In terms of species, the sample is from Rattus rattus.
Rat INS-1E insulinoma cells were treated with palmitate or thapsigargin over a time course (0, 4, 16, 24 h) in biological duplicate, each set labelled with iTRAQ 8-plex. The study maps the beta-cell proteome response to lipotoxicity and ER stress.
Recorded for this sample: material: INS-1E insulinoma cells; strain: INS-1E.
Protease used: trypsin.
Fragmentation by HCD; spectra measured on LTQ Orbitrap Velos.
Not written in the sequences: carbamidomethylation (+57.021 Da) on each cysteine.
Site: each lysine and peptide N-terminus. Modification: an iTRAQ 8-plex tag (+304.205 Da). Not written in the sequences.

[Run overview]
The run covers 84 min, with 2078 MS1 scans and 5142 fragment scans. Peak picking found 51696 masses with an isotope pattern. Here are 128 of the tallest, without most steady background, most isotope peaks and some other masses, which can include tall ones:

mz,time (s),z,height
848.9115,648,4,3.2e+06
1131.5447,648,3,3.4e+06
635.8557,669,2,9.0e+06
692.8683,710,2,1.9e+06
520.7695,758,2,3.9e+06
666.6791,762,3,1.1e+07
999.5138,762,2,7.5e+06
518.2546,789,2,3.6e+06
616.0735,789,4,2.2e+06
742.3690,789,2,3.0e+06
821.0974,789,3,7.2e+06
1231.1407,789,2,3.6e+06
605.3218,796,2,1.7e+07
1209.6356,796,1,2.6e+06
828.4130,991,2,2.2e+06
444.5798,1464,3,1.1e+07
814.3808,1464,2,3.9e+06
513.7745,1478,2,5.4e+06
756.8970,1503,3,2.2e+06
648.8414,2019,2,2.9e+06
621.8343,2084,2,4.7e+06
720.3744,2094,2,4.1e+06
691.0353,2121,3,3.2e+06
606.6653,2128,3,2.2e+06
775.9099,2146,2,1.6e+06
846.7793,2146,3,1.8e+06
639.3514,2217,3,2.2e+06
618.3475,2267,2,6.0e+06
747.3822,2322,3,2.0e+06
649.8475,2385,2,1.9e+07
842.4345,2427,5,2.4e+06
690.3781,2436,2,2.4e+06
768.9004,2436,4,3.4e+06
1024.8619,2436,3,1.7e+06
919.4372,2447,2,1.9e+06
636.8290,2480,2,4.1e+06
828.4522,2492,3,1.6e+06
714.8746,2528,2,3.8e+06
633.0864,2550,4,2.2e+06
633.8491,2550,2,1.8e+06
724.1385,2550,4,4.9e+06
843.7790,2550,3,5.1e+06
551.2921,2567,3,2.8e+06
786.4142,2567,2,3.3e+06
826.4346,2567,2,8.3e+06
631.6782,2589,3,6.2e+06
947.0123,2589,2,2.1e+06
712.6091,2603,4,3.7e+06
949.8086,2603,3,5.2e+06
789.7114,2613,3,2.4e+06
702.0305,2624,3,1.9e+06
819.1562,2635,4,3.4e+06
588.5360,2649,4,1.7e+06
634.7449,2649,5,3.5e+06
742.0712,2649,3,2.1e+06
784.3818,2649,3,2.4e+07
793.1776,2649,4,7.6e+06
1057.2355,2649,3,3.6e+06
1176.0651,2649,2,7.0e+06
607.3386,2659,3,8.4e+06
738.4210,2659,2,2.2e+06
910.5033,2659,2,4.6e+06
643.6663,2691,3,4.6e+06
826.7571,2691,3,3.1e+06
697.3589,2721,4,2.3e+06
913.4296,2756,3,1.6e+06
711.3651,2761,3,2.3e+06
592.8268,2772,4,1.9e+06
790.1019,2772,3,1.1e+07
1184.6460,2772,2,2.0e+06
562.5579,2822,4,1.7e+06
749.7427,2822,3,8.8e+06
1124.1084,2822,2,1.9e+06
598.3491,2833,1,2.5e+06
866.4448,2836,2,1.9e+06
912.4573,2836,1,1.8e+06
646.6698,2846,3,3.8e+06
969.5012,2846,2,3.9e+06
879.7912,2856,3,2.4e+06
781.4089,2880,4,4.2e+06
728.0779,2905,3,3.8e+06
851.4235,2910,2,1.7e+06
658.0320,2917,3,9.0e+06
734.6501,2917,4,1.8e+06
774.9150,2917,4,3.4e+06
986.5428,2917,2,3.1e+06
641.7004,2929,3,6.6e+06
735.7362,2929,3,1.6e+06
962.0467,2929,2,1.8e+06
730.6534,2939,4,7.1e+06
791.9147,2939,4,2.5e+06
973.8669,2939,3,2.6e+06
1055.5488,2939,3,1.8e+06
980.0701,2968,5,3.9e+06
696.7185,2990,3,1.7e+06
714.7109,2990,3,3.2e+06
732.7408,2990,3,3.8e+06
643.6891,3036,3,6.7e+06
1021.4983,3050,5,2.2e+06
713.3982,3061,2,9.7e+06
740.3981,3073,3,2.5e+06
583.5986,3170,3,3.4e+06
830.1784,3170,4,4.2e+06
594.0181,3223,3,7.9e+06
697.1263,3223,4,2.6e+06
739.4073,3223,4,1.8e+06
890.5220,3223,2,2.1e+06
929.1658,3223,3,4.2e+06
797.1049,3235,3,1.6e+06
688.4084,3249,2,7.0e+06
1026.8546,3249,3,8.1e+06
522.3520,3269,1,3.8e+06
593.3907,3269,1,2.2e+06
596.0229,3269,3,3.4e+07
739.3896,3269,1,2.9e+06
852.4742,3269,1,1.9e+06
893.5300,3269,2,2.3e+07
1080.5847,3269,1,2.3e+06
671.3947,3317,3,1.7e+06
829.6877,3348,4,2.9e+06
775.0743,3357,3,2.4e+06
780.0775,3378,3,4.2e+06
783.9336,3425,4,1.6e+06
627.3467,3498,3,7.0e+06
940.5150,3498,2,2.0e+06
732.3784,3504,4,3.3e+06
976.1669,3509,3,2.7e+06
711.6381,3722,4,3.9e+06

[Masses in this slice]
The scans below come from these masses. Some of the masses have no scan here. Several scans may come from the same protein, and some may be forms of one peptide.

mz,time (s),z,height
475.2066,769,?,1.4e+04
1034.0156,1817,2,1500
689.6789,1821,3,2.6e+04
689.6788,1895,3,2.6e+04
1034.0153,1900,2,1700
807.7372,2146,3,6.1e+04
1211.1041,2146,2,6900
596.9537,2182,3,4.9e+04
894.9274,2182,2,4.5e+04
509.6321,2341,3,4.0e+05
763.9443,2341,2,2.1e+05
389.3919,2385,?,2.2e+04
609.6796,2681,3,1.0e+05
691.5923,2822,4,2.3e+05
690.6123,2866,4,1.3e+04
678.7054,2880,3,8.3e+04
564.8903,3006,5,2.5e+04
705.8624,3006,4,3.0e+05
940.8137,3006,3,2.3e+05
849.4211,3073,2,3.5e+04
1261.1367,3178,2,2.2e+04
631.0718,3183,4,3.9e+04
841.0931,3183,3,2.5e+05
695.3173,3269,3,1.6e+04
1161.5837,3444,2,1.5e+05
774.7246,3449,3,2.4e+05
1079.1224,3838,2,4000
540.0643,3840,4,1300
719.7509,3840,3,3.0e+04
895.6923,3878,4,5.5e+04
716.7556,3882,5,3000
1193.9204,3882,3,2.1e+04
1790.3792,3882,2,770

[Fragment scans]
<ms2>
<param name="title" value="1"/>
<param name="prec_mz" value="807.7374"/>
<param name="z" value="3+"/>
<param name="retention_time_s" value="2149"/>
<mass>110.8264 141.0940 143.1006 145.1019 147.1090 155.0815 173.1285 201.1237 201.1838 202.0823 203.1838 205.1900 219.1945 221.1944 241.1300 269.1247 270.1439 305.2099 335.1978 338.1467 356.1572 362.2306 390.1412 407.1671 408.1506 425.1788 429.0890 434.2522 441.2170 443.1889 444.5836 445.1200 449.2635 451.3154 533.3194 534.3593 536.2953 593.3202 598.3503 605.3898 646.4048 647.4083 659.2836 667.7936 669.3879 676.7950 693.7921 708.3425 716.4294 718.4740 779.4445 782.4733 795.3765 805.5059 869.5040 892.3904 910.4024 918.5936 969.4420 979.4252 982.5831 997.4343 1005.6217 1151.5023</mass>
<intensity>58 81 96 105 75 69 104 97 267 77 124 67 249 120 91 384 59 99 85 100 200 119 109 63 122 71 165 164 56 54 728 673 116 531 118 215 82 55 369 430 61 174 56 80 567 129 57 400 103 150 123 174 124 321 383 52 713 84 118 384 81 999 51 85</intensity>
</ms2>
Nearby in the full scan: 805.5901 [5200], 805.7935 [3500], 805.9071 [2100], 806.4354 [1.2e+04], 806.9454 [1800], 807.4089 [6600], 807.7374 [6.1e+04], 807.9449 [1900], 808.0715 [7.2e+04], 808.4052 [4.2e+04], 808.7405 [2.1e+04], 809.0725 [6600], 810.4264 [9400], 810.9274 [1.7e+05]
Candidate: GSSGDSDSPGNSSLSLAM[Oxidation]K (99%)
From: SH3 and PX domains 2A (Sh3pxd2a, A0ABK0LP68, Rattus norvegicus)
Annotation: 451.3154 is y1+, 598.3503 is y2+, 669.3879 is y3+, 335.1978 is y3++, 782.4733 is y4+, 869.5040 is y5+, 982.5831 is y6+, 362.2306 is b1+, 449.2635 is b2+, 536.2953 is b3+, 593.3202 is b4+, 708.3425 is b5+, 795.3765 is b6+, 910.4024 is b7+, 997.4343 is b8+, 1151.5023 is b10+, 534.3593 is y2-CH4SO+, 605.3898 is y3-CH4SO+, 718.4740 is y4-CH4SO+, 805.5059 is y5-CH4SO+, 918.5936 is y6-CH4SO+, 1005.6217 is y7-CH4SO+, 892.3904 is b7-H2O+, 979.4252 is b8-H2O+, 969.4420 is a8+, 155.0815 is internal PG, 173.1285 is internal SL-CO, 201.1237 is internal SL, 202.0823 is internal NS, 269.1247 is internal PGN, 356.1572 is internal SPGN, 443.1889 is internal PGNSS, 305.2099 is cleaved tag

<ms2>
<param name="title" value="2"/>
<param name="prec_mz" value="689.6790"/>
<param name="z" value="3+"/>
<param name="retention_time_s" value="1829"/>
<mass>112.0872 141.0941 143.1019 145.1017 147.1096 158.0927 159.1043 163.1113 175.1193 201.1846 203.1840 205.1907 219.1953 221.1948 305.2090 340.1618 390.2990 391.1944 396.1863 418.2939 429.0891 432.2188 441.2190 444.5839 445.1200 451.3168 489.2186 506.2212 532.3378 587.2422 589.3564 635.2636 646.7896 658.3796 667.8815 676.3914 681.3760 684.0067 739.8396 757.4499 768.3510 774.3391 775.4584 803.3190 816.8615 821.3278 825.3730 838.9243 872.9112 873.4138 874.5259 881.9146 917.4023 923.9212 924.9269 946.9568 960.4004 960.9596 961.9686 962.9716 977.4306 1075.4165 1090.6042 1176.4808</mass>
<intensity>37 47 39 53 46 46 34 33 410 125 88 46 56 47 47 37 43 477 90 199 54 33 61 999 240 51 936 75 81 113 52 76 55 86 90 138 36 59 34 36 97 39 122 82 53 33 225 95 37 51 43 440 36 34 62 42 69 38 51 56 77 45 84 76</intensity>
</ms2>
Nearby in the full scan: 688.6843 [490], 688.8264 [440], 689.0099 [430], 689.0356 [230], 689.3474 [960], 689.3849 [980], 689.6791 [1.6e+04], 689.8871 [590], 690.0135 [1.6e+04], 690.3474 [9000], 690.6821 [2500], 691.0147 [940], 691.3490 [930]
Candidate: LNGSVVTDGEREDSER (99%)
From: Tubulin-specific chaperone cofactor E-like protein (Tbcel, Q5PQJ7, Rattus norvegicus)
Annotation: 175.1193 is y1+, 391.1944 is y3+, 506.2212 is y4+, 635.2636 is y5+, 396.1863 is y6++, 977.4306 is y8+, 489.2186 is y8++, 646.7896 is y11++, 739.8396 is y13++, 768.3510 is y14++, 825.3730 is y15++, 418.2939 is b1+, 532.3378 is b2+, 589.3564 is b3+, 676.3914 is b4+, 775.4584 is b5+, 874.5259 is b6+, 1090.6042 is b8+, 838.9243 is b13++, 946.9568 is b15++, 158.0927 is y1-NH3+, 774.3391 is y6-NH3+, 960.4004 is y8-NH3+, 1176.4808 is y10-NH3+, 816.8615 is y15-NH3++, 658.3796 is b4-H2O+, 757.4499 is b5-H2O+, 390.2990 is a1+, 684.0067 is precursor-NH3+++, 112.0872 is R-NH3 immonium, 305.2090 is cleaved tag

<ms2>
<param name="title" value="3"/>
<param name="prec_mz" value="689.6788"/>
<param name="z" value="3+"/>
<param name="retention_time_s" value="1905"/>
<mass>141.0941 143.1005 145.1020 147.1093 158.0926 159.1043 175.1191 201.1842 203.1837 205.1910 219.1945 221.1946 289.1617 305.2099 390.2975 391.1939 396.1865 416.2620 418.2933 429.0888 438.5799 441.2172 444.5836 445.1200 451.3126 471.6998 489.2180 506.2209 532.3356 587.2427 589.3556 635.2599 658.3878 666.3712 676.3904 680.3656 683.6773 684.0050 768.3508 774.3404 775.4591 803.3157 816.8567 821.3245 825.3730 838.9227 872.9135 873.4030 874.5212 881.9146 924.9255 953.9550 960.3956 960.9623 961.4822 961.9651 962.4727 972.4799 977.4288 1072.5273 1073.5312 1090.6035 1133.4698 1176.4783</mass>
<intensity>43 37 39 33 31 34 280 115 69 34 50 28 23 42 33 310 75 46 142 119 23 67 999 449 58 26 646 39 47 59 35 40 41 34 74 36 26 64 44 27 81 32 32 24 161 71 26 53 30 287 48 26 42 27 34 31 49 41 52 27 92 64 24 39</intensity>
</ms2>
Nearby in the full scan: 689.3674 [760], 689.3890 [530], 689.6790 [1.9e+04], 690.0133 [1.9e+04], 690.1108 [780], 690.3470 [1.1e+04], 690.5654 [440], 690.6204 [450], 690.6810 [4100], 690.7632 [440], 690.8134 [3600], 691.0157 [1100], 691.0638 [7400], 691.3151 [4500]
The same precursor as scan 2. Shared peaks include scan 2's y3+, y4+, y5+, y6++, y8+, y8++, y14++ and y15++.
Candidate: LNGSVVTDGEREDSER (99%)
From: Tubulin-specific chaperone cofactor E-like protein (Tbcel, Q5PQJ7, Rattus norvegicus)
Annotation: 175.1191 is y1+, 391.1939 is y3+, 506.2209 is y4+, 635.2599 is y5+, 396.1865 is y6++, 977.4288 is y8+, 489.2180 is y8++, 768.3508 is y14++, 825.3730 is y15++, 418.2933 is b1+, 532.3356 is b2+, 589.3556 is b3+, 676.3904 is b4+, 775.4591 is b5+, 874.5212 is b6+, 1090.6035 is b8+, 838.9227 is b13++, 158.0926 is y1-NH3+, 774.3404 is y6-NH3+, 960.3956 is y8-NH3+, 1176.4783 is y10-NH3+, 816.8567 is y15-NH3++, 658.3878 is b4-H2O+, 390.2975 is a1+, 683.6773 is precursor-H2O+++, 684.0050 is precursor-NH3+++, 305.2099 is cleaved tag

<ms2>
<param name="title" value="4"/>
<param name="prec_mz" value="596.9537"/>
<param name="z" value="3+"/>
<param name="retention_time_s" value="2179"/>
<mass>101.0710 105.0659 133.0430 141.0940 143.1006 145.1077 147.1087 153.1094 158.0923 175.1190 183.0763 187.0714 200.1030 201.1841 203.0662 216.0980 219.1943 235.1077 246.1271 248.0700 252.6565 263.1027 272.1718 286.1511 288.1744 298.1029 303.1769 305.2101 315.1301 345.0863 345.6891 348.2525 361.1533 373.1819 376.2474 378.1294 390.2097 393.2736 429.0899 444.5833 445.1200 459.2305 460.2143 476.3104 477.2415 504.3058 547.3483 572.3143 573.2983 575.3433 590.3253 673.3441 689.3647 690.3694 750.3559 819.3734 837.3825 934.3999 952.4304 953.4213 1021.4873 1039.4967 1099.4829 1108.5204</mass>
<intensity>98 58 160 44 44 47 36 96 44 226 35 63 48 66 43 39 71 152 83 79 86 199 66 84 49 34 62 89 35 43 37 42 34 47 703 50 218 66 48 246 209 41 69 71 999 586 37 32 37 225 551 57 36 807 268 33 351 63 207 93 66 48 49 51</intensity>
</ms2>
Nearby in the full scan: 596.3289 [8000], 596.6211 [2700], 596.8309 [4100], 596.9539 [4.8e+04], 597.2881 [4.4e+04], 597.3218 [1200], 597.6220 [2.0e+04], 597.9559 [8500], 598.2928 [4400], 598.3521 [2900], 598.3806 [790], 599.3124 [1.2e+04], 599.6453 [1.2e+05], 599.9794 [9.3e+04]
Candidate: AQADFDSCISSQR (99%)
From: Proline-rich coiled-coil 2B (Prrc2b, D3ZZ51, Rattus norvegicus)
Annotation: 175.1190 is y1+, 303.1769 is y2+, 390.2097 is y3+, 477.2415 is y4+, 590.3253 is y5+, 750.3559 is y6+, 837.3825 is y7+, 1099.4829 is y9+, 376.2474 is b1+, 504.3058 is b2+, 575.3433 is b3+, 690.3694 is b4+, 1039.4967 is b7+, 158.0923 is y1-NH3+, 286.1511 is y2-NH3+, 373.1819 is y3-NH3+, 459.2305 is y4-H2O+, 460.2143 is y4-NH3+, 572.3143 is y5-H2O+, 573.2983 is y5-NH3+, 819.3734 is y7-H2O+, 934.3999 is y8-H2O+, 673.3441 is b4-NH3+, 1021.4873 is b7-H2O+, 348.2525 is a1+, 476.3104 is a2+, 547.3483 is a3+, 187.0714 is internal AD, 200.1030 is internal QA, 203.0662 is internal DS, 216.0980 is internal SQ, 235.1077 is internal DF-CO, 248.0700 is internal SC, 263.1027 is internal DF, 315.1301 is internal QAD, 361.1533 is internal SCI, 378.1294 is internal DFD, 101.0710 is Q immonium, 133.0430 is C(cam) immonium, 305.2101 is cleaved tag

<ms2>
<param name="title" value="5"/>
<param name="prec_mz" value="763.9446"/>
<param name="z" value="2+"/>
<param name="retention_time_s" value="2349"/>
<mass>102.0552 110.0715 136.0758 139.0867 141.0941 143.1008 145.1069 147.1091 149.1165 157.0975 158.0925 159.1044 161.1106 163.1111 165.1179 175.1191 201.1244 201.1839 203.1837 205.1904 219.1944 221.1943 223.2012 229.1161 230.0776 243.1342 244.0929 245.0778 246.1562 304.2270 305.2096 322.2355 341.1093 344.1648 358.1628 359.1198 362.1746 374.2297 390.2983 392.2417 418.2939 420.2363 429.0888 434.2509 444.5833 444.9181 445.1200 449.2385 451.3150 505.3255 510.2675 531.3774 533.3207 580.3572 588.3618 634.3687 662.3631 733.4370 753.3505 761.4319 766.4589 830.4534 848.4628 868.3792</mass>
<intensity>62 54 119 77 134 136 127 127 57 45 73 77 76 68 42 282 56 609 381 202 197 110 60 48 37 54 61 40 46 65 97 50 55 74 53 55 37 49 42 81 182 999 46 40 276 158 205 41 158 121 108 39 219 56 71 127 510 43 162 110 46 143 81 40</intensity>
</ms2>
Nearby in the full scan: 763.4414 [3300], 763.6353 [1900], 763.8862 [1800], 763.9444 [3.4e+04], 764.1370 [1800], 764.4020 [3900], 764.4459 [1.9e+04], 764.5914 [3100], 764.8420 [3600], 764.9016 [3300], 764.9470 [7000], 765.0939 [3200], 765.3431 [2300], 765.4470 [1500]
Candidate: DLEVSVEK (99%)
From: BAG family molecular chaperone regulator 1 (Bag1, B0K019, Rattus norvegicus)
Annotation: 451.3150 is y1+, 580.3572 is y2+, 766.4589 is y4+, 420.2363 is b1+, 533.3207 is b2+, 662.3631 is b3+, 761.4319 is b4+, 848.4628 is b5+, 830.4534 is b5-H2O+, 392.2417 is a1+, 505.3255 is a2+, 634.3687 is a3+, 733.4370 is a4+, 102.0552 is E immonium, 305.2096 is cleaved tag

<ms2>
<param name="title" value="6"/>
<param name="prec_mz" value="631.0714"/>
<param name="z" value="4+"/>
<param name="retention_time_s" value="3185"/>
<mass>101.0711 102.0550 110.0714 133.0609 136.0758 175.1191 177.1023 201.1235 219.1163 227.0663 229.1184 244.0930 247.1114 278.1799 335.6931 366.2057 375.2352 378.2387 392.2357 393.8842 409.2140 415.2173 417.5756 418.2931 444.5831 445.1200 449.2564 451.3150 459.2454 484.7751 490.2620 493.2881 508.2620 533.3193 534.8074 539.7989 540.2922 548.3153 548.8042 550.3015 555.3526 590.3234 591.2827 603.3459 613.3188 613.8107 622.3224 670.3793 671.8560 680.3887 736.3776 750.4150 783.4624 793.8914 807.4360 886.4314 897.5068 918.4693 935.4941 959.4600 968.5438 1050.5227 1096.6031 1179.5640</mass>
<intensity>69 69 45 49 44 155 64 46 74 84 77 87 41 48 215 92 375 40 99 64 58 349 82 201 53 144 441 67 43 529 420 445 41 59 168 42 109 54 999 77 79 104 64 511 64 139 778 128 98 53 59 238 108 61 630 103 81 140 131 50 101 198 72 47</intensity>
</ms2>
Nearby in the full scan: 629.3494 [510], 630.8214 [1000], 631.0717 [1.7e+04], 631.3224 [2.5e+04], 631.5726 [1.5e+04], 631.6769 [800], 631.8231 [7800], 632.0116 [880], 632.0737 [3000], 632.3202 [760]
Candidate: LHDINAQM[Oxidation]VEDQGFLDSLR (99%)
From: AP-2 complex subunit beta (Ap2b1, P62944, Rattus norvegicus)
Annotation: 175.1191 is y1+, 375.2352 is y3+, 490.2620 is y4+, 603.3459 is y5+, 750.4150 is y6+, 807.4360 is y7+, 935.4941 is y8+, 1050.5227 is y9+, 1179.5640 is y10+, 418.2931 is b1+, 555.3526 is b2+, 278.1799 is b2++, 670.3793 is b3+, 335.6931 is b3++, 783.4624 is b4+, 392.2357 is b4++, 897.5068 is b5+, 449.2564 is b5++, 968.5438 is b6+, 484.7751 is b6++, 1096.6031 is b7+, 548.8042 is b7++, 622.3224 is b8++, 671.8560 is b9++, 736.3776 is b10++, 793.8914 is b11++, 886.4314 is b13++, 918.4693 is y8-NH3+, 459.2454 is y8-H2O++, 539.7989 is b7-H2O++, 540.2922 is b7-NH3++, 613.3188 is b8-H2O++, 613.8107 is b8-NH3++, 201.1235 is internal SL, 219.1163 is internal M[Oxidation]V-CO, 229.1184 is internal DI, 244.0930 is internal DQ, 247.1114 is internal M[Oxidation]V, 101.0711 is Q immonium, 102.0550 is E immonium, 110.0714 is H immonium

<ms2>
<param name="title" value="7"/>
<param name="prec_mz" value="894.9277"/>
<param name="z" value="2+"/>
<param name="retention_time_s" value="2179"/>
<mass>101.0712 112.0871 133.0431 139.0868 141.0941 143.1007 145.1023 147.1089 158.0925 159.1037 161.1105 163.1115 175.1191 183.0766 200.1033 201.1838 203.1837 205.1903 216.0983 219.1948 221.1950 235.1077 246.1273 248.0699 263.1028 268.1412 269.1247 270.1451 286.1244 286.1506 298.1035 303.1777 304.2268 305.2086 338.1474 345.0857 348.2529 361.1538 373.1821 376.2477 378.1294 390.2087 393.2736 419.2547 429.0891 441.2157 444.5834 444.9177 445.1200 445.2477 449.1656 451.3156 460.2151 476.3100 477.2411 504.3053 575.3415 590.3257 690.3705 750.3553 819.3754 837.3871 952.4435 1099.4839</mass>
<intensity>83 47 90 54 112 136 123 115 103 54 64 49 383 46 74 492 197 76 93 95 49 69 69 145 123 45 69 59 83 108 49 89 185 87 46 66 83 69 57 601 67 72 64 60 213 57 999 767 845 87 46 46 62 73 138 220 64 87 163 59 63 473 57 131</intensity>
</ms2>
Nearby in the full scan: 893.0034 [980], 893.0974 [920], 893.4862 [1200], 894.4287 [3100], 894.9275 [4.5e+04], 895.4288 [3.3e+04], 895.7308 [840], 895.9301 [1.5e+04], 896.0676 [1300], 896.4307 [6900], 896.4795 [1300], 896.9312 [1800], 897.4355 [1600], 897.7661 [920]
The same neutral mass as scan 4, in a different charge state and at about the same time. The peaks in common include that scan's y1+, y2+, y3+, y4+, y5+, y6+, y7+ and y9+.
Candidate: AQADFDSCISSQR (99%)
From: Proline-rich coiled-coil 2B (Prrc2b, D3ZZ51, Rattus norvegicus)
Annotation: 175.1191 is y1+, 303.1777 is y2+, 390.2087 is y3+, 477.2411 is y4+, 590.3257 is y5+, 750.3553 is y6+, 837.3871 is y7+, 1099.4839 is y9+, 376.2477 is b1+, 504.3053 is b2+, 575.3415 is b3+, 690.3705 is b4+, 158.0925 is y1-NH3+, 286.1506 is y2-NH3+, 373.1821 is y3-NH3+, 460.2151 is y4-NH3+, 819.3754 is y7-H2O+, 348.2529 is a1+, 476.3100 is a2+, 361.1538 is internal SCI, 378.1294 is internal DFD, 449.1656 is internal ADFD, 101.0712 is Q immonium, 112.0871 is R-NH3 immonium, 133.0431 is C(cam) immonium, 305.2086 is cleaved tag

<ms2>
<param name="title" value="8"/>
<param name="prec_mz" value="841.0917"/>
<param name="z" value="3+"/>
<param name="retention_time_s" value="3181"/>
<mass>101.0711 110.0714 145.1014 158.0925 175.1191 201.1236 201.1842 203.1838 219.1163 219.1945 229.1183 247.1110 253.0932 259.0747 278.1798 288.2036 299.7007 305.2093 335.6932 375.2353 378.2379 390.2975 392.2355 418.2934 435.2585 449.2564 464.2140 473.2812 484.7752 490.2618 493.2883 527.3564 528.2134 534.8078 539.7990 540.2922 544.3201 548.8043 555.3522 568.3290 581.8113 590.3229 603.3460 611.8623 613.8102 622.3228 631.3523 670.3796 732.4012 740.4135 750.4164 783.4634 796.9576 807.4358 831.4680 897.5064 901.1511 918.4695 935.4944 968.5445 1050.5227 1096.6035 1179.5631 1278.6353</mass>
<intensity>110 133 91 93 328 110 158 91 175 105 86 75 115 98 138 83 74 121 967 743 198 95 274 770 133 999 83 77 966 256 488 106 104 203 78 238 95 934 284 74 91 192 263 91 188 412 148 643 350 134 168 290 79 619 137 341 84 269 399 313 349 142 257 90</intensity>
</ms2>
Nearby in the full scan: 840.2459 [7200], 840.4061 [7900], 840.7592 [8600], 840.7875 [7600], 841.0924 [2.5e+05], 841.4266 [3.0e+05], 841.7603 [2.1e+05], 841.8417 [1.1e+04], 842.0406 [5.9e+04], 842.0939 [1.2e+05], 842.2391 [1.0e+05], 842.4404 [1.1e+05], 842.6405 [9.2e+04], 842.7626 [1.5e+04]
The same neutral mass as scan 6, at another charge and at about the same time. The peaks in common include scan 6's y3+, y4+, y5+, y6+, y7+, y8+, y9+ and y10+.
Candidate: LHDINAQM[Oxidation]VEDQGFLDSLR (99%)
From: AP-2 complex subunit beta (Ap2b1, P62944, Rattus norvegicus)
Annotation: 175.1191 is y1+, 288.2036 is y2+, 375.2353 is y3+, 490.2618 is y4+, 603.3460 is y5+, 750.4164 is y6+, 807.4358 is y7+, 935.4944 is y8+, 1050.5227 is y9+, 1179.5631 is y10+, 1278.6353 is y11+, 418.2934 is b1+, 555.3522 is b2+, 278.1798 is b2++, 670.3796 is b3+, 335.6932 is b3++, 783.4634 is b4+, 392.2355 is b4++, 897.5064 is b5+, 449.2564 is b5++, 968.5445 is b6+, 484.7752 is b6++, 1096.6035 is b7+, 548.8043 is b7++, 622.3228 is b8++, 158.0925 is y1-NH3+, 732.4012 is y6-H2O+, 918.4695 is y8-NH3+, 539.7990 is b7-H2O++, 540.2922 is b7-NH3++, 613.8102 is b8-NH3++, 390.2975 is a1+, 527.3564 is a2+, 201.1236 is internal SL, 219.1163 is internal M[Oxidation]V-CO, 229.1183 is internal DI, 247.1110 is internal M[Oxidation]V, 253.0932 is internal HD, 101.0711 is Q immonium, 110.0714 is H immonium, 305.2093 is cleaved tag

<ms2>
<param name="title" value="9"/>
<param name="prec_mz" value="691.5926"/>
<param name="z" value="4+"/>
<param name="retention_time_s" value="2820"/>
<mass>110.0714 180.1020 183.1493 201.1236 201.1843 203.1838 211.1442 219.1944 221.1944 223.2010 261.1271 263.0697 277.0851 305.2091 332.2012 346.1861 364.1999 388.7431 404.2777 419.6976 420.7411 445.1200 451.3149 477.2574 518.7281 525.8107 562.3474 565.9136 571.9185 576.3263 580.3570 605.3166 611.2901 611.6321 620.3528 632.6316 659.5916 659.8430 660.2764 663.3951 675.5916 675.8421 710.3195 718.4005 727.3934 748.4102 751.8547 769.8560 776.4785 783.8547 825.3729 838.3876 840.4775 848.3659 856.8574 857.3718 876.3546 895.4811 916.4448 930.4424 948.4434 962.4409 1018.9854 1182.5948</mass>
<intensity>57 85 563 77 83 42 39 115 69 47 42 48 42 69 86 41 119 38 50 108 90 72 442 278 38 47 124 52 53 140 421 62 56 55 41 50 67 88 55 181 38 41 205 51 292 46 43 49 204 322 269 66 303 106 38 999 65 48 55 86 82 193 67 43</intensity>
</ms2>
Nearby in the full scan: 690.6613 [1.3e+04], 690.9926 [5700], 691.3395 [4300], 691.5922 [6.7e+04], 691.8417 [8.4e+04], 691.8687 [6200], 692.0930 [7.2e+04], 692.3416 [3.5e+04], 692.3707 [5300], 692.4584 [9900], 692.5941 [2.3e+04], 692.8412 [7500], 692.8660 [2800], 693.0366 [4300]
Candidate: GDVDM[Dioxidation]SEVEHFMPILM[Oxidation]EK (25%); else GDVDMSEVEHFM[Dioxidation]PILM[Oxidation]EK (15%)
From: AP-1 complex subunit mu-1 (Ap1m1, Q32Q06, Rattus norvegicus), if the peptide is right
Annotation, assuming the first: 451.3149 is y1+, 580.3570 is y2+, 727.3934 is y3+, 364.1999 is y3++, 840.4775 is y4+, 420.7411 is y4++, 525.8107 is y6++, 477.2574 is b2+, 576.3263 is b3+, 857.3718 is b12++, 962.4409 is b14++, 1018.9854 is b15++, 562.3474 is y2-H2O+, 663.3951 is y3-CH4SO+, 332.2012 is y3-CH4SO++, 776.4785 is y4-CH4SO+, 388.7431 is y4-CH4SO++, 848.3659 is b12-H2O++, 675.5916 is precursor-CH4SO++++, 183.1493 is internal PI-CO, 211.1442 is internal PI, 261.1271 is internal LM[Oxidation], 277.0851 is internal M[Oxidation]E, 110.0714 is H immonium, 305.2091 is cleaved tag, 675.8421 is precursor-CH4SO++++ M+1

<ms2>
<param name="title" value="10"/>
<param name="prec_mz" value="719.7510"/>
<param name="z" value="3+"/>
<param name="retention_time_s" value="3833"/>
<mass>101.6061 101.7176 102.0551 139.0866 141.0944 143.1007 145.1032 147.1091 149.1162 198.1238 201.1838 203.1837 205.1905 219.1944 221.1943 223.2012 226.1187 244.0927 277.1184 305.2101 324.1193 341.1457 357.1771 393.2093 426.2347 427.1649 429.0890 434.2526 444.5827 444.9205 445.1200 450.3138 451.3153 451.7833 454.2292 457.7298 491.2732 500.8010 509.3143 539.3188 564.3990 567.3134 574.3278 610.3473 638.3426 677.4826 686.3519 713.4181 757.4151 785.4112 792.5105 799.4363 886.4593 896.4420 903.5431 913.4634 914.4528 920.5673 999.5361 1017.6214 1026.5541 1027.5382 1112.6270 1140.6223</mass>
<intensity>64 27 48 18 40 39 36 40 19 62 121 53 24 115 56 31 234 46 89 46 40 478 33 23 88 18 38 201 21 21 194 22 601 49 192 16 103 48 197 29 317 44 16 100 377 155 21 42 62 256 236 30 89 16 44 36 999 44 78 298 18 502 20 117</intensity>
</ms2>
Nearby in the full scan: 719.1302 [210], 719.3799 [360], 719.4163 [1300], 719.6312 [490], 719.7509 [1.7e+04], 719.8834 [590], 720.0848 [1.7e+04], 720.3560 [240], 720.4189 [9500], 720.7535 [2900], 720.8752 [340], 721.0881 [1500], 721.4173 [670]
Candidate: EGFFELIPQDLIK (99%)
From: E3 ubiquitin-protein ligase NEDD4 (Nedd4, Q62940, Rattus norvegicus)
Annotation: 451.3153 is y1+, 564.3990 is y2+, 677.4826 is y3+, 792.5105 is y4+, 920.5673 is y5+, 1017.6214 is y6+, 509.3143 is y6++, 434.2526 is b1+, 491.2732 is b2+, 638.3426 is b3+, 785.4112 is b4+, 914.4528 is b5+, 1027.5382 is b6+, 1140.6223 is b7+, 903.5431 is y5-NH3+, 451.7833 is y5-H2O++, 500.8010 is y6-NH3++, 896.4420 is b5-H2O+, 610.3473 is a3+, 757.4151 is a4+, 886.4593 is a5+, 999.5361 is a6+, 1112.6270 is a7+, 198.1238 is internal PQ-CO, 226.1187 is internal PQ, 244.0927 is internal QD, 277.1184 is internal FE, 341.1457 is internal PQD, 357.1771 is internal QDL, 454.2292 is internal IPQD, 567.3134 is internal PQDLI, 102.0551 is E immonium, 305.2101 is cleaved tag

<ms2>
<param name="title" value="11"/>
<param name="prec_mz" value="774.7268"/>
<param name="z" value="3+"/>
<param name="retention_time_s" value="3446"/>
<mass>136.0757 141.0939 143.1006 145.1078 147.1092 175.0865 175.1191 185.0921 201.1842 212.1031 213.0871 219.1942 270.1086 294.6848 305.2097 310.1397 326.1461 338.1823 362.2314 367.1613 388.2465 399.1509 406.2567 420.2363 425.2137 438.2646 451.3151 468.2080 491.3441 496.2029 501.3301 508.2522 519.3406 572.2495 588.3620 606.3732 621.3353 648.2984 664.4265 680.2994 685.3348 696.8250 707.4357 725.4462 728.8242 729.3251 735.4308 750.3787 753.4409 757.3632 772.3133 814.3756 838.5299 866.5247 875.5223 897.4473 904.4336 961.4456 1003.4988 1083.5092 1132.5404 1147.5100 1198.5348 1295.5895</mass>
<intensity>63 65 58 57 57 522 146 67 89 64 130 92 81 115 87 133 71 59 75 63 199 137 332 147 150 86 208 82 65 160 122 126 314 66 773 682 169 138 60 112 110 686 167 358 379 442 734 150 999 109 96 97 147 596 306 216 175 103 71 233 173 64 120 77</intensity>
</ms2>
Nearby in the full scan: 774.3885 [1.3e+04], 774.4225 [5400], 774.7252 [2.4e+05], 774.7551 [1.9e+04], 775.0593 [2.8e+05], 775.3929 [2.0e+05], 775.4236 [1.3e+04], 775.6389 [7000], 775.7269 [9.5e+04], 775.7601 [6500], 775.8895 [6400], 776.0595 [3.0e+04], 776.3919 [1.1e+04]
Candidate: TISFIPPDGEFELM[Oxidation]SYR (99%)
From: AP-1 complex subunit mu-1 (Ap1m1, Q32Q06, Rattus norvegicus)
Annotation: 175.1191 is y1+, 338.1823 is y2+, 425.2137 is y3+, 572.2495 is y4+, 685.3348 is y5+, 814.3756 is y6+, 961.4456 is y7+, 1147.5100 is y9+, 680.2994 is y11++, 728.8242 is y12++, 406.2567 is b1+, 519.3406 is b2+, 606.3732 is b3+, 753.4409 is b4+, 866.5247 is b5+, 508.2522 is y4-CH4SO+, 621.3353 is y5-CH4SO+, 750.3787 is y6-CH4SO+, 897.4473 is y7-CH4SO+, 1083.5092 is y9-CH4SO+, 1198.5348 is y10-CH4SO+, 1295.5895 is y11-CH4SO+, 648.2984 is y11-CH4SO++, 696.8250 is y12-CH4SO++, 501.3301 is b2-H2O+, 588.3620 is b3-H2O+, 735.4308 is b4-H2O+, 491.3441 is a2+, 725.4462 is a4+, 838.5299 is a5+, 185.0921 is internal PD-CO, 213.0871 is internal PD, 270.1086 is internal PDG, 310.1397 is internal PPD, 367.1613 is internal PPDG, 399.1509 is internal PDGE, 496.2029 is internal PPDGE, 136.0757 is Y immonium, 305.2097 is cleaved tag, 729.3251 is y12++ M+1

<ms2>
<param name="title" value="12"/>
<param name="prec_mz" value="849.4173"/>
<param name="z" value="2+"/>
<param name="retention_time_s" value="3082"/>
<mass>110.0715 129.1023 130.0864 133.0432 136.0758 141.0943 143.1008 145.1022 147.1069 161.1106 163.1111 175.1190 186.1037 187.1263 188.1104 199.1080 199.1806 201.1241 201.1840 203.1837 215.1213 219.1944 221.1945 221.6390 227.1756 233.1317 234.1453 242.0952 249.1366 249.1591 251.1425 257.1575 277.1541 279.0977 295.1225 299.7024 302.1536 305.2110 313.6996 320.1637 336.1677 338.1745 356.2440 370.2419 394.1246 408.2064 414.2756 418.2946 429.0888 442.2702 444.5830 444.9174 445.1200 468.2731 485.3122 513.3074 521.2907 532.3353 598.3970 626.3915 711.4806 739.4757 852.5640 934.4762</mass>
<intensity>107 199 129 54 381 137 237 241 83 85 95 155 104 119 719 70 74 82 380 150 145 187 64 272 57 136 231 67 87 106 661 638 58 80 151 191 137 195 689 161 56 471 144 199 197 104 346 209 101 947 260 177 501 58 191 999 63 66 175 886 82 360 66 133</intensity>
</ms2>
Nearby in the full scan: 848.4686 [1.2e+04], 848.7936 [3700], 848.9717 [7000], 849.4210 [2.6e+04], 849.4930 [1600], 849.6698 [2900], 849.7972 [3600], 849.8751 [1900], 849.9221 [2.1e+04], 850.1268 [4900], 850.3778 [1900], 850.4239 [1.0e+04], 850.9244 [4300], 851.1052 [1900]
Candidate: no reliable match

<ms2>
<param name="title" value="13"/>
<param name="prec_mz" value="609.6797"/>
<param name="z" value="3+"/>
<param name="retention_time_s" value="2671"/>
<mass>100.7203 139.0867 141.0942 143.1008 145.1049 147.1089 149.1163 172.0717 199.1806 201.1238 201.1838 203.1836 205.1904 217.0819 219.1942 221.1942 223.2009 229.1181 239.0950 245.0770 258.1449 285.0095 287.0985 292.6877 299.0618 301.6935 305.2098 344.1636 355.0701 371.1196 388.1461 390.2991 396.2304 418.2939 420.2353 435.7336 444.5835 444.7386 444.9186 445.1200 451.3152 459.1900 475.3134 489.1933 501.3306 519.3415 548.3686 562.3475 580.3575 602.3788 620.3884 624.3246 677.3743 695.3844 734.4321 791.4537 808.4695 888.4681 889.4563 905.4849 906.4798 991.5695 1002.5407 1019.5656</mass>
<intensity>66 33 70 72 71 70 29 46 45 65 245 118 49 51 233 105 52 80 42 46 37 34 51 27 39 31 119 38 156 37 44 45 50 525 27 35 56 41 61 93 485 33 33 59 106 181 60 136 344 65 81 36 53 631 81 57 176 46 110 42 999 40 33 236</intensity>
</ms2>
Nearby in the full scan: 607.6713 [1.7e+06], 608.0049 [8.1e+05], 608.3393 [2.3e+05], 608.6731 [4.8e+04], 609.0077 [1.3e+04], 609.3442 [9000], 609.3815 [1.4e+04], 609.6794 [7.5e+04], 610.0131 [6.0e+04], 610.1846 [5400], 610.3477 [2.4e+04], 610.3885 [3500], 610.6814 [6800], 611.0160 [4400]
Candidate: LTTNGDLLDEK (99%)
From: Growth hormone receptor (Ghr, P16310, Rattus norvegicus)
Annotation: 451.3152 is y1+, 580.3575 is y2+, 695.3844 is y3+, 808.4695 is y4+, 418.2939 is b1+, 519.3415 is b2+, 620.3884 is b3+, 734.4321 is b4+, 791.4537 is b5+, 906.4798 is b6+, 1019.5656 is b7+, 562.3475 is y2-H2O+, 677.3743 is y3-H2O+, 501.3306 is b2-H2O+, 602.3788 is b3-H2O+, 888.4681 is b6-H2O+, 889.4563 is b6-NH3+, 1002.5407 is b7-NH3+, 390.2991 is a1+, 991.5695 is a7+, 172.0717 is internal NG, 201.1238 is internal DL-CO, 217.0819 is internal DE-CO, 229.1181 is internal DL, 245.0770 is internal DE, 287.0985 is internal NGD, 388.1461 is internal TNGD, 305.2098 is cleaved tag

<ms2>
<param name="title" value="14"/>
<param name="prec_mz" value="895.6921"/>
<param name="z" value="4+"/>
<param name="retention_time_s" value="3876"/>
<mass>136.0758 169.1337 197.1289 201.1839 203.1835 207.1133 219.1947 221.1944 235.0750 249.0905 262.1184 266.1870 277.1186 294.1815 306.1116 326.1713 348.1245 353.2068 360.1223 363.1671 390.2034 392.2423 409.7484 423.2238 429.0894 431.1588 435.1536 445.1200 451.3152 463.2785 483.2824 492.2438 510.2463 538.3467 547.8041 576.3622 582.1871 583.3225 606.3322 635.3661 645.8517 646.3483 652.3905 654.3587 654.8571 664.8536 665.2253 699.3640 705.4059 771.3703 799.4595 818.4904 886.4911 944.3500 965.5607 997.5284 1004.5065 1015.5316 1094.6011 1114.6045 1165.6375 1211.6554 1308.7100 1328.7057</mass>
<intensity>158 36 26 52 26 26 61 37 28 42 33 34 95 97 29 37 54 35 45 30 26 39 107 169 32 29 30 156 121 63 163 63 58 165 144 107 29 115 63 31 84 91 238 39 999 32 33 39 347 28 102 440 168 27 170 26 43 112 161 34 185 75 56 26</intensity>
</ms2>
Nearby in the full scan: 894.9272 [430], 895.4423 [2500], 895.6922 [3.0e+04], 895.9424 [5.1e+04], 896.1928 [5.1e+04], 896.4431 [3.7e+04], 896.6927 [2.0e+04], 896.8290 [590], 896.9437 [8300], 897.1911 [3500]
Candidate: SALELFEAYSM[Oxidation]AEM[Oxidation]TFNPPVESFNSK (99%)
From: Nucleolar complex protein 3 homolog (Noc3l, D4AB23, Rattus norvegicus)
Annotation: 451.3152 is y1+, 538.3467 is y2+, 652.3905 is y3+, 799.4595 is y4+, 886.4911 is y5+, 1015.5316 is y6+, 1114.6045 is y7+, 1211.6554 is y8+, 606.3322 is y8++, 1308.7100 is y9+, 654.8571 is y9++, 392.2423 is b1+, 463.2785 is b2+, 576.3622 is b3+, 705.4059 is b4+, 818.4904 is b5+, 965.5607 is b6+, 1094.6011 is b7+, 1165.6375 is b8+, 1328.7057 is b9+, 635.3661 is y3-NH3+, 997.5284 is y6-H2O+, 645.8517 is y9-H2O++, 646.3483 is y9-NH3++, 169.1337 is internal PV-CO, 197.1289 is internal PV, 235.0750 is internal SM[Oxidation], 249.0905 is internal M[Oxidation]T, 262.1184 is internal FN, 277.1186 is internal FE, 294.1815 is internal PPV, 306.1116 is internal SM[Oxidation]A, 326.1713 is internal PVE, 348.1245 is internal M[Oxidation]AE, 363.1671 is internal TFN, 390.2034 is internal ELF, 423.2238 is internal PPVE, 435.1536 is internal SM[Oxidation]AE, 136.0758 is Y immonium

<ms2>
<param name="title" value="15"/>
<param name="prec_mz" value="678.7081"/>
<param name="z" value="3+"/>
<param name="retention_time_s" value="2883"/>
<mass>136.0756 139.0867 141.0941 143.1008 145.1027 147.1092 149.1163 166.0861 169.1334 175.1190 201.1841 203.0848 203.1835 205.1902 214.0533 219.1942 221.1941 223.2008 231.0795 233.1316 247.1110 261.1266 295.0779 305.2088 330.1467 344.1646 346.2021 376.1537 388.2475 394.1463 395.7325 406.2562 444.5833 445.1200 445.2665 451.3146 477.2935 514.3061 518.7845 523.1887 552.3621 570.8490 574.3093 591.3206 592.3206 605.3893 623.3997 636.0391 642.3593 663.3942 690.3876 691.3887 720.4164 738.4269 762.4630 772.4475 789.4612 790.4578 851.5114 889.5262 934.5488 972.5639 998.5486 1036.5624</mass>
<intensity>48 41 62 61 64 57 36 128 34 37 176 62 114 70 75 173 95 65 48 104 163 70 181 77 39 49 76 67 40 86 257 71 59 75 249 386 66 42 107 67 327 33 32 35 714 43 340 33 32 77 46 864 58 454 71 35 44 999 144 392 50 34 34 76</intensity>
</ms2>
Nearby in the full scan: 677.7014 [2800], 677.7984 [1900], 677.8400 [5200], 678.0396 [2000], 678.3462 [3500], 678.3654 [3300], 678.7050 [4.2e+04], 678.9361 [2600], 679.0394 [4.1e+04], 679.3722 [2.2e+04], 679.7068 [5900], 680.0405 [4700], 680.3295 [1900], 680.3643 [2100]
Candidate: TADVVVM[Oxidation]M[Oxidation]LDATK (99%)
From: Developmentally-regulated GTP-binding protein 2 (Drg2, A6HF46, Rattus norvegicus)
Annotation: 451.3146 is y1+, 552.3621 is y2+, 623.3997 is y3+, 738.4269 is y4+, 851.5114 is y5+, 998.5486 is y6+, 406.2562 is b1+, 477.2935 is b2+, 592.3206 is b3+, 691.3887 is b4+, 790.4578 is b5+, 889.5262 is b6+, 1036.5624 is b7+, 605.3893 is y3-H2O+, 720.4164 is y4-H2O+, 934.5488 is y6-CH4SO+, 574.3093 is b3-H2O+, 772.4475 is b5-H2O+, 972.5639 is b7-CH4SO+, 663.3942 is a4+, 762.4630 is a5+, 233.1316 is internal M[Oxidation]L-CO, 247.1110 is internal VM[Oxidation], 261.1266 is internal M[Oxidation]L, 295.0779 is internal M[Oxidation]M[Oxidation], 376.1537 is internal M[Oxidation]LD, 394.1463 is internal VM[Oxidation]M[Oxidation], 523.1887 is internal M[Oxidation]M[Oxidation]LD, 305.2088 is cleaved tag

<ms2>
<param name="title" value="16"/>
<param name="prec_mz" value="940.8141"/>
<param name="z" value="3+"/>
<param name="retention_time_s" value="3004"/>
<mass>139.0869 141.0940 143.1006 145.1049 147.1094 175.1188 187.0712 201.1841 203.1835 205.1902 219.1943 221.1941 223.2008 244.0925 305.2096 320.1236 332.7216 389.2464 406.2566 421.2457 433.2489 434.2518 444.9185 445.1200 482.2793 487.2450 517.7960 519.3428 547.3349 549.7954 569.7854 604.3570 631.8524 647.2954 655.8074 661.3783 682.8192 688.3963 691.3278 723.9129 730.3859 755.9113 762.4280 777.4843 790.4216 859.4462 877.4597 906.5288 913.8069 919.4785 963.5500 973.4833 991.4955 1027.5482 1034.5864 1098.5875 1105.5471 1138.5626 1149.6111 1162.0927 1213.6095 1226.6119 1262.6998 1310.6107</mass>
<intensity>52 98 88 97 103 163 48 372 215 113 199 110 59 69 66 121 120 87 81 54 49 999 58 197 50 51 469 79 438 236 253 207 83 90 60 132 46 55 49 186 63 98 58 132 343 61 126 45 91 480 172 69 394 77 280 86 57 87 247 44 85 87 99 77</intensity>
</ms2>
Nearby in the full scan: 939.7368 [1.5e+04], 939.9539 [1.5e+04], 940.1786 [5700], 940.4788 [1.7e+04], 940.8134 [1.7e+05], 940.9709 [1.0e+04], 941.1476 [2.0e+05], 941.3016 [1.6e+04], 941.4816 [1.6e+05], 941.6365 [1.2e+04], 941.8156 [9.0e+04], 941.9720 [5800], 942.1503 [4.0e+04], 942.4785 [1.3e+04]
Candidate: ELGGESNFGDALLDAGESM[Oxidation]KR (99%)
From: Endophilin-A2 (Sh3gl1, O35964, Rattus norvegicus)
Annotation: 175.1188 is y1+, 421.2457 is y4++, 1027.5482 is y6+, 1098.5875 is y7+, 549.7954 is y7++, 1213.6095 is y8+, 755.9113 is y11++, 434.2518 is b1+, 547.3349 is b2+, 604.3570 is b3+, 661.3783 is b4+, 790.4216 is b5+, 877.4597 is b6+, 991.4955 is b7+, 1138.5626 is b8+, 1310.6107 is b10+, 777.4843 is y4-CH4SO+, 389.2464 is y4-CH4SO++, 906.5288 is y5-CH4SO+, 963.5500 is y6-CH4SO+, 1034.5864 is y7-CH4SO+, 517.7960 is y7-CH4SO++, 1149.6111 is y8-CH4SO+, 1262.6998 is y9-CH4SO+, 723.9129 is y11-CH4SO++, 859.4462 is b6-H2O+, 973.4833 is b7-H2O+, 406.2566 is a1+, 519.3428 is a2+, 762.4280 is a5+, 919.4785 is precursor-CH4SO+++, 187.0712 is internal GE, 244.0925 is internal GGE, 320.1236 is internal FGD, 305.2096 is cleaved tag

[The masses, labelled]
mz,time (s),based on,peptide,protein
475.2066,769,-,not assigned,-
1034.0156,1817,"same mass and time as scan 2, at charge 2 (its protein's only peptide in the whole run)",LNGSVVTDGEREDSER,Tbcel (rests on one peptide)
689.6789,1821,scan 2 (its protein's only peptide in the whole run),LNGSVVTDGEREDSER,Tbcel (rests on one peptide)
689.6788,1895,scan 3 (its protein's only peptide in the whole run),LNGSVVTDGEREDSER,Tbcel (rests on one peptide)
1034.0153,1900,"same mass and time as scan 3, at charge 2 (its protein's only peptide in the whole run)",LNGSVVTDGEREDSER,Tbcel (rests on one peptide)
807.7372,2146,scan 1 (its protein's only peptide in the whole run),GSSGDSDSPGNSSLSLAM[Oxidation]K,Sh3pxd2a (rests on one peptide)
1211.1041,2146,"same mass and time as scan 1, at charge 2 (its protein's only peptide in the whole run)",GSSGDSDSPGNSSLSLAM[Oxidation]K,Sh3pxd2a (rests on one peptide)
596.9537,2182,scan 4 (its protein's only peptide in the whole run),AQADFDSCISSQR,Prrc2b (rests on one peptide)
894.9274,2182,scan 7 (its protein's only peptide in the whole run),AQADFDSCISSQR,Prrc2b (rests on one peptide)
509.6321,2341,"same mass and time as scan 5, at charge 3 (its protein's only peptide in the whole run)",DLEVSVEK,Bag1 (rests on one peptide)
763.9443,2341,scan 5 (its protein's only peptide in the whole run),DLEVSVEK,Bag1 (rests on one peptide)
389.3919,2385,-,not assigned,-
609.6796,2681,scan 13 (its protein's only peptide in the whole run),LTTNGDLLDEK,Ghr (rests on one peptide)
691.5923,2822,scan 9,GDVDM[Dioxidation]SEVEHFMPILM[Oxidation]EK (only a guess),"Ap1m1, if the peptide is right"
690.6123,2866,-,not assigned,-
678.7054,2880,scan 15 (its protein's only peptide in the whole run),TADVVVM[Oxidation]M[Oxidation]LDATK,Drg2 (rests on one peptide)
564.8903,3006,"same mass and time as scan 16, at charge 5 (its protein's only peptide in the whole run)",ELGGESNFGDALLDAGESM[Oxidation]KR,Sh3gl1 (rests on one peptide)
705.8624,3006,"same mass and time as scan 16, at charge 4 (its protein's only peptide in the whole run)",ELGGESNFGDALLDAGESM[Oxidation]KR,Sh3gl1 (rests on one peptide)
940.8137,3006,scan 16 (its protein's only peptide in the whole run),ELGGESNFGDALLDAGESM[Oxidation]KR,Sh3gl1 (rests on one peptide)
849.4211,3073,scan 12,not assigned,-
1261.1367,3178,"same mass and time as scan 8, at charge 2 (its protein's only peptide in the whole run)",LHDINAQM[Oxidation]VEDQGFLDSLR,Ap2b1 (rests on one peptide)
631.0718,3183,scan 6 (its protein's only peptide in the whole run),LHDINAQM[Oxidation]VEDQGFLDSLR,Ap2b1 (rests on one peptide)
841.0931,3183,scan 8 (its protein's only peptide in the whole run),LHDINAQM[Oxidation]VEDQGFLDSLR,Ap2b1 (rests on one peptide)
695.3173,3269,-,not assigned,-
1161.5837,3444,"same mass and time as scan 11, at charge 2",TISFIPPDGEFELM[Oxidation]SYR,Ap1m1
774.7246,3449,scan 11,TISFIPPDGEFELM[Oxidation]SYR,Ap1m1
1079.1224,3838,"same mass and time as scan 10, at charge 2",EGFFELIPQDLIK,Nedd4
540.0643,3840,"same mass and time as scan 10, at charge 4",EGFFELIPQDLIK,Nedd4
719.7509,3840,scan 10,EGFFELIPQDLIK,Nedd4
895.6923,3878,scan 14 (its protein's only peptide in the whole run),SALELFEAYSM[Oxidation]AEM[Oxidation]TFNPPVESFNSK,Noc3l (rests on one peptide)
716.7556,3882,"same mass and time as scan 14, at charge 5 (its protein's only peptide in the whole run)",SALELFEAYSM[Oxidation]AEM[Oxidation]TFNPPVESFNSK,Noc3l (rests on one peptide)
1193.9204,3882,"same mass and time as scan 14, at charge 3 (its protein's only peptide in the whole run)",SALELFEAYSM[Oxidation]AEM[Oxidation]TFNPPVESFNSK,Noc3l (rests on one peptide)
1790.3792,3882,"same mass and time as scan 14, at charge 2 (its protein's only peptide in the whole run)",SALELFEAYSM[Oxidation]AEM[Oxidation]TFNPPVESFNSK,Noc3l (rests on one peptide)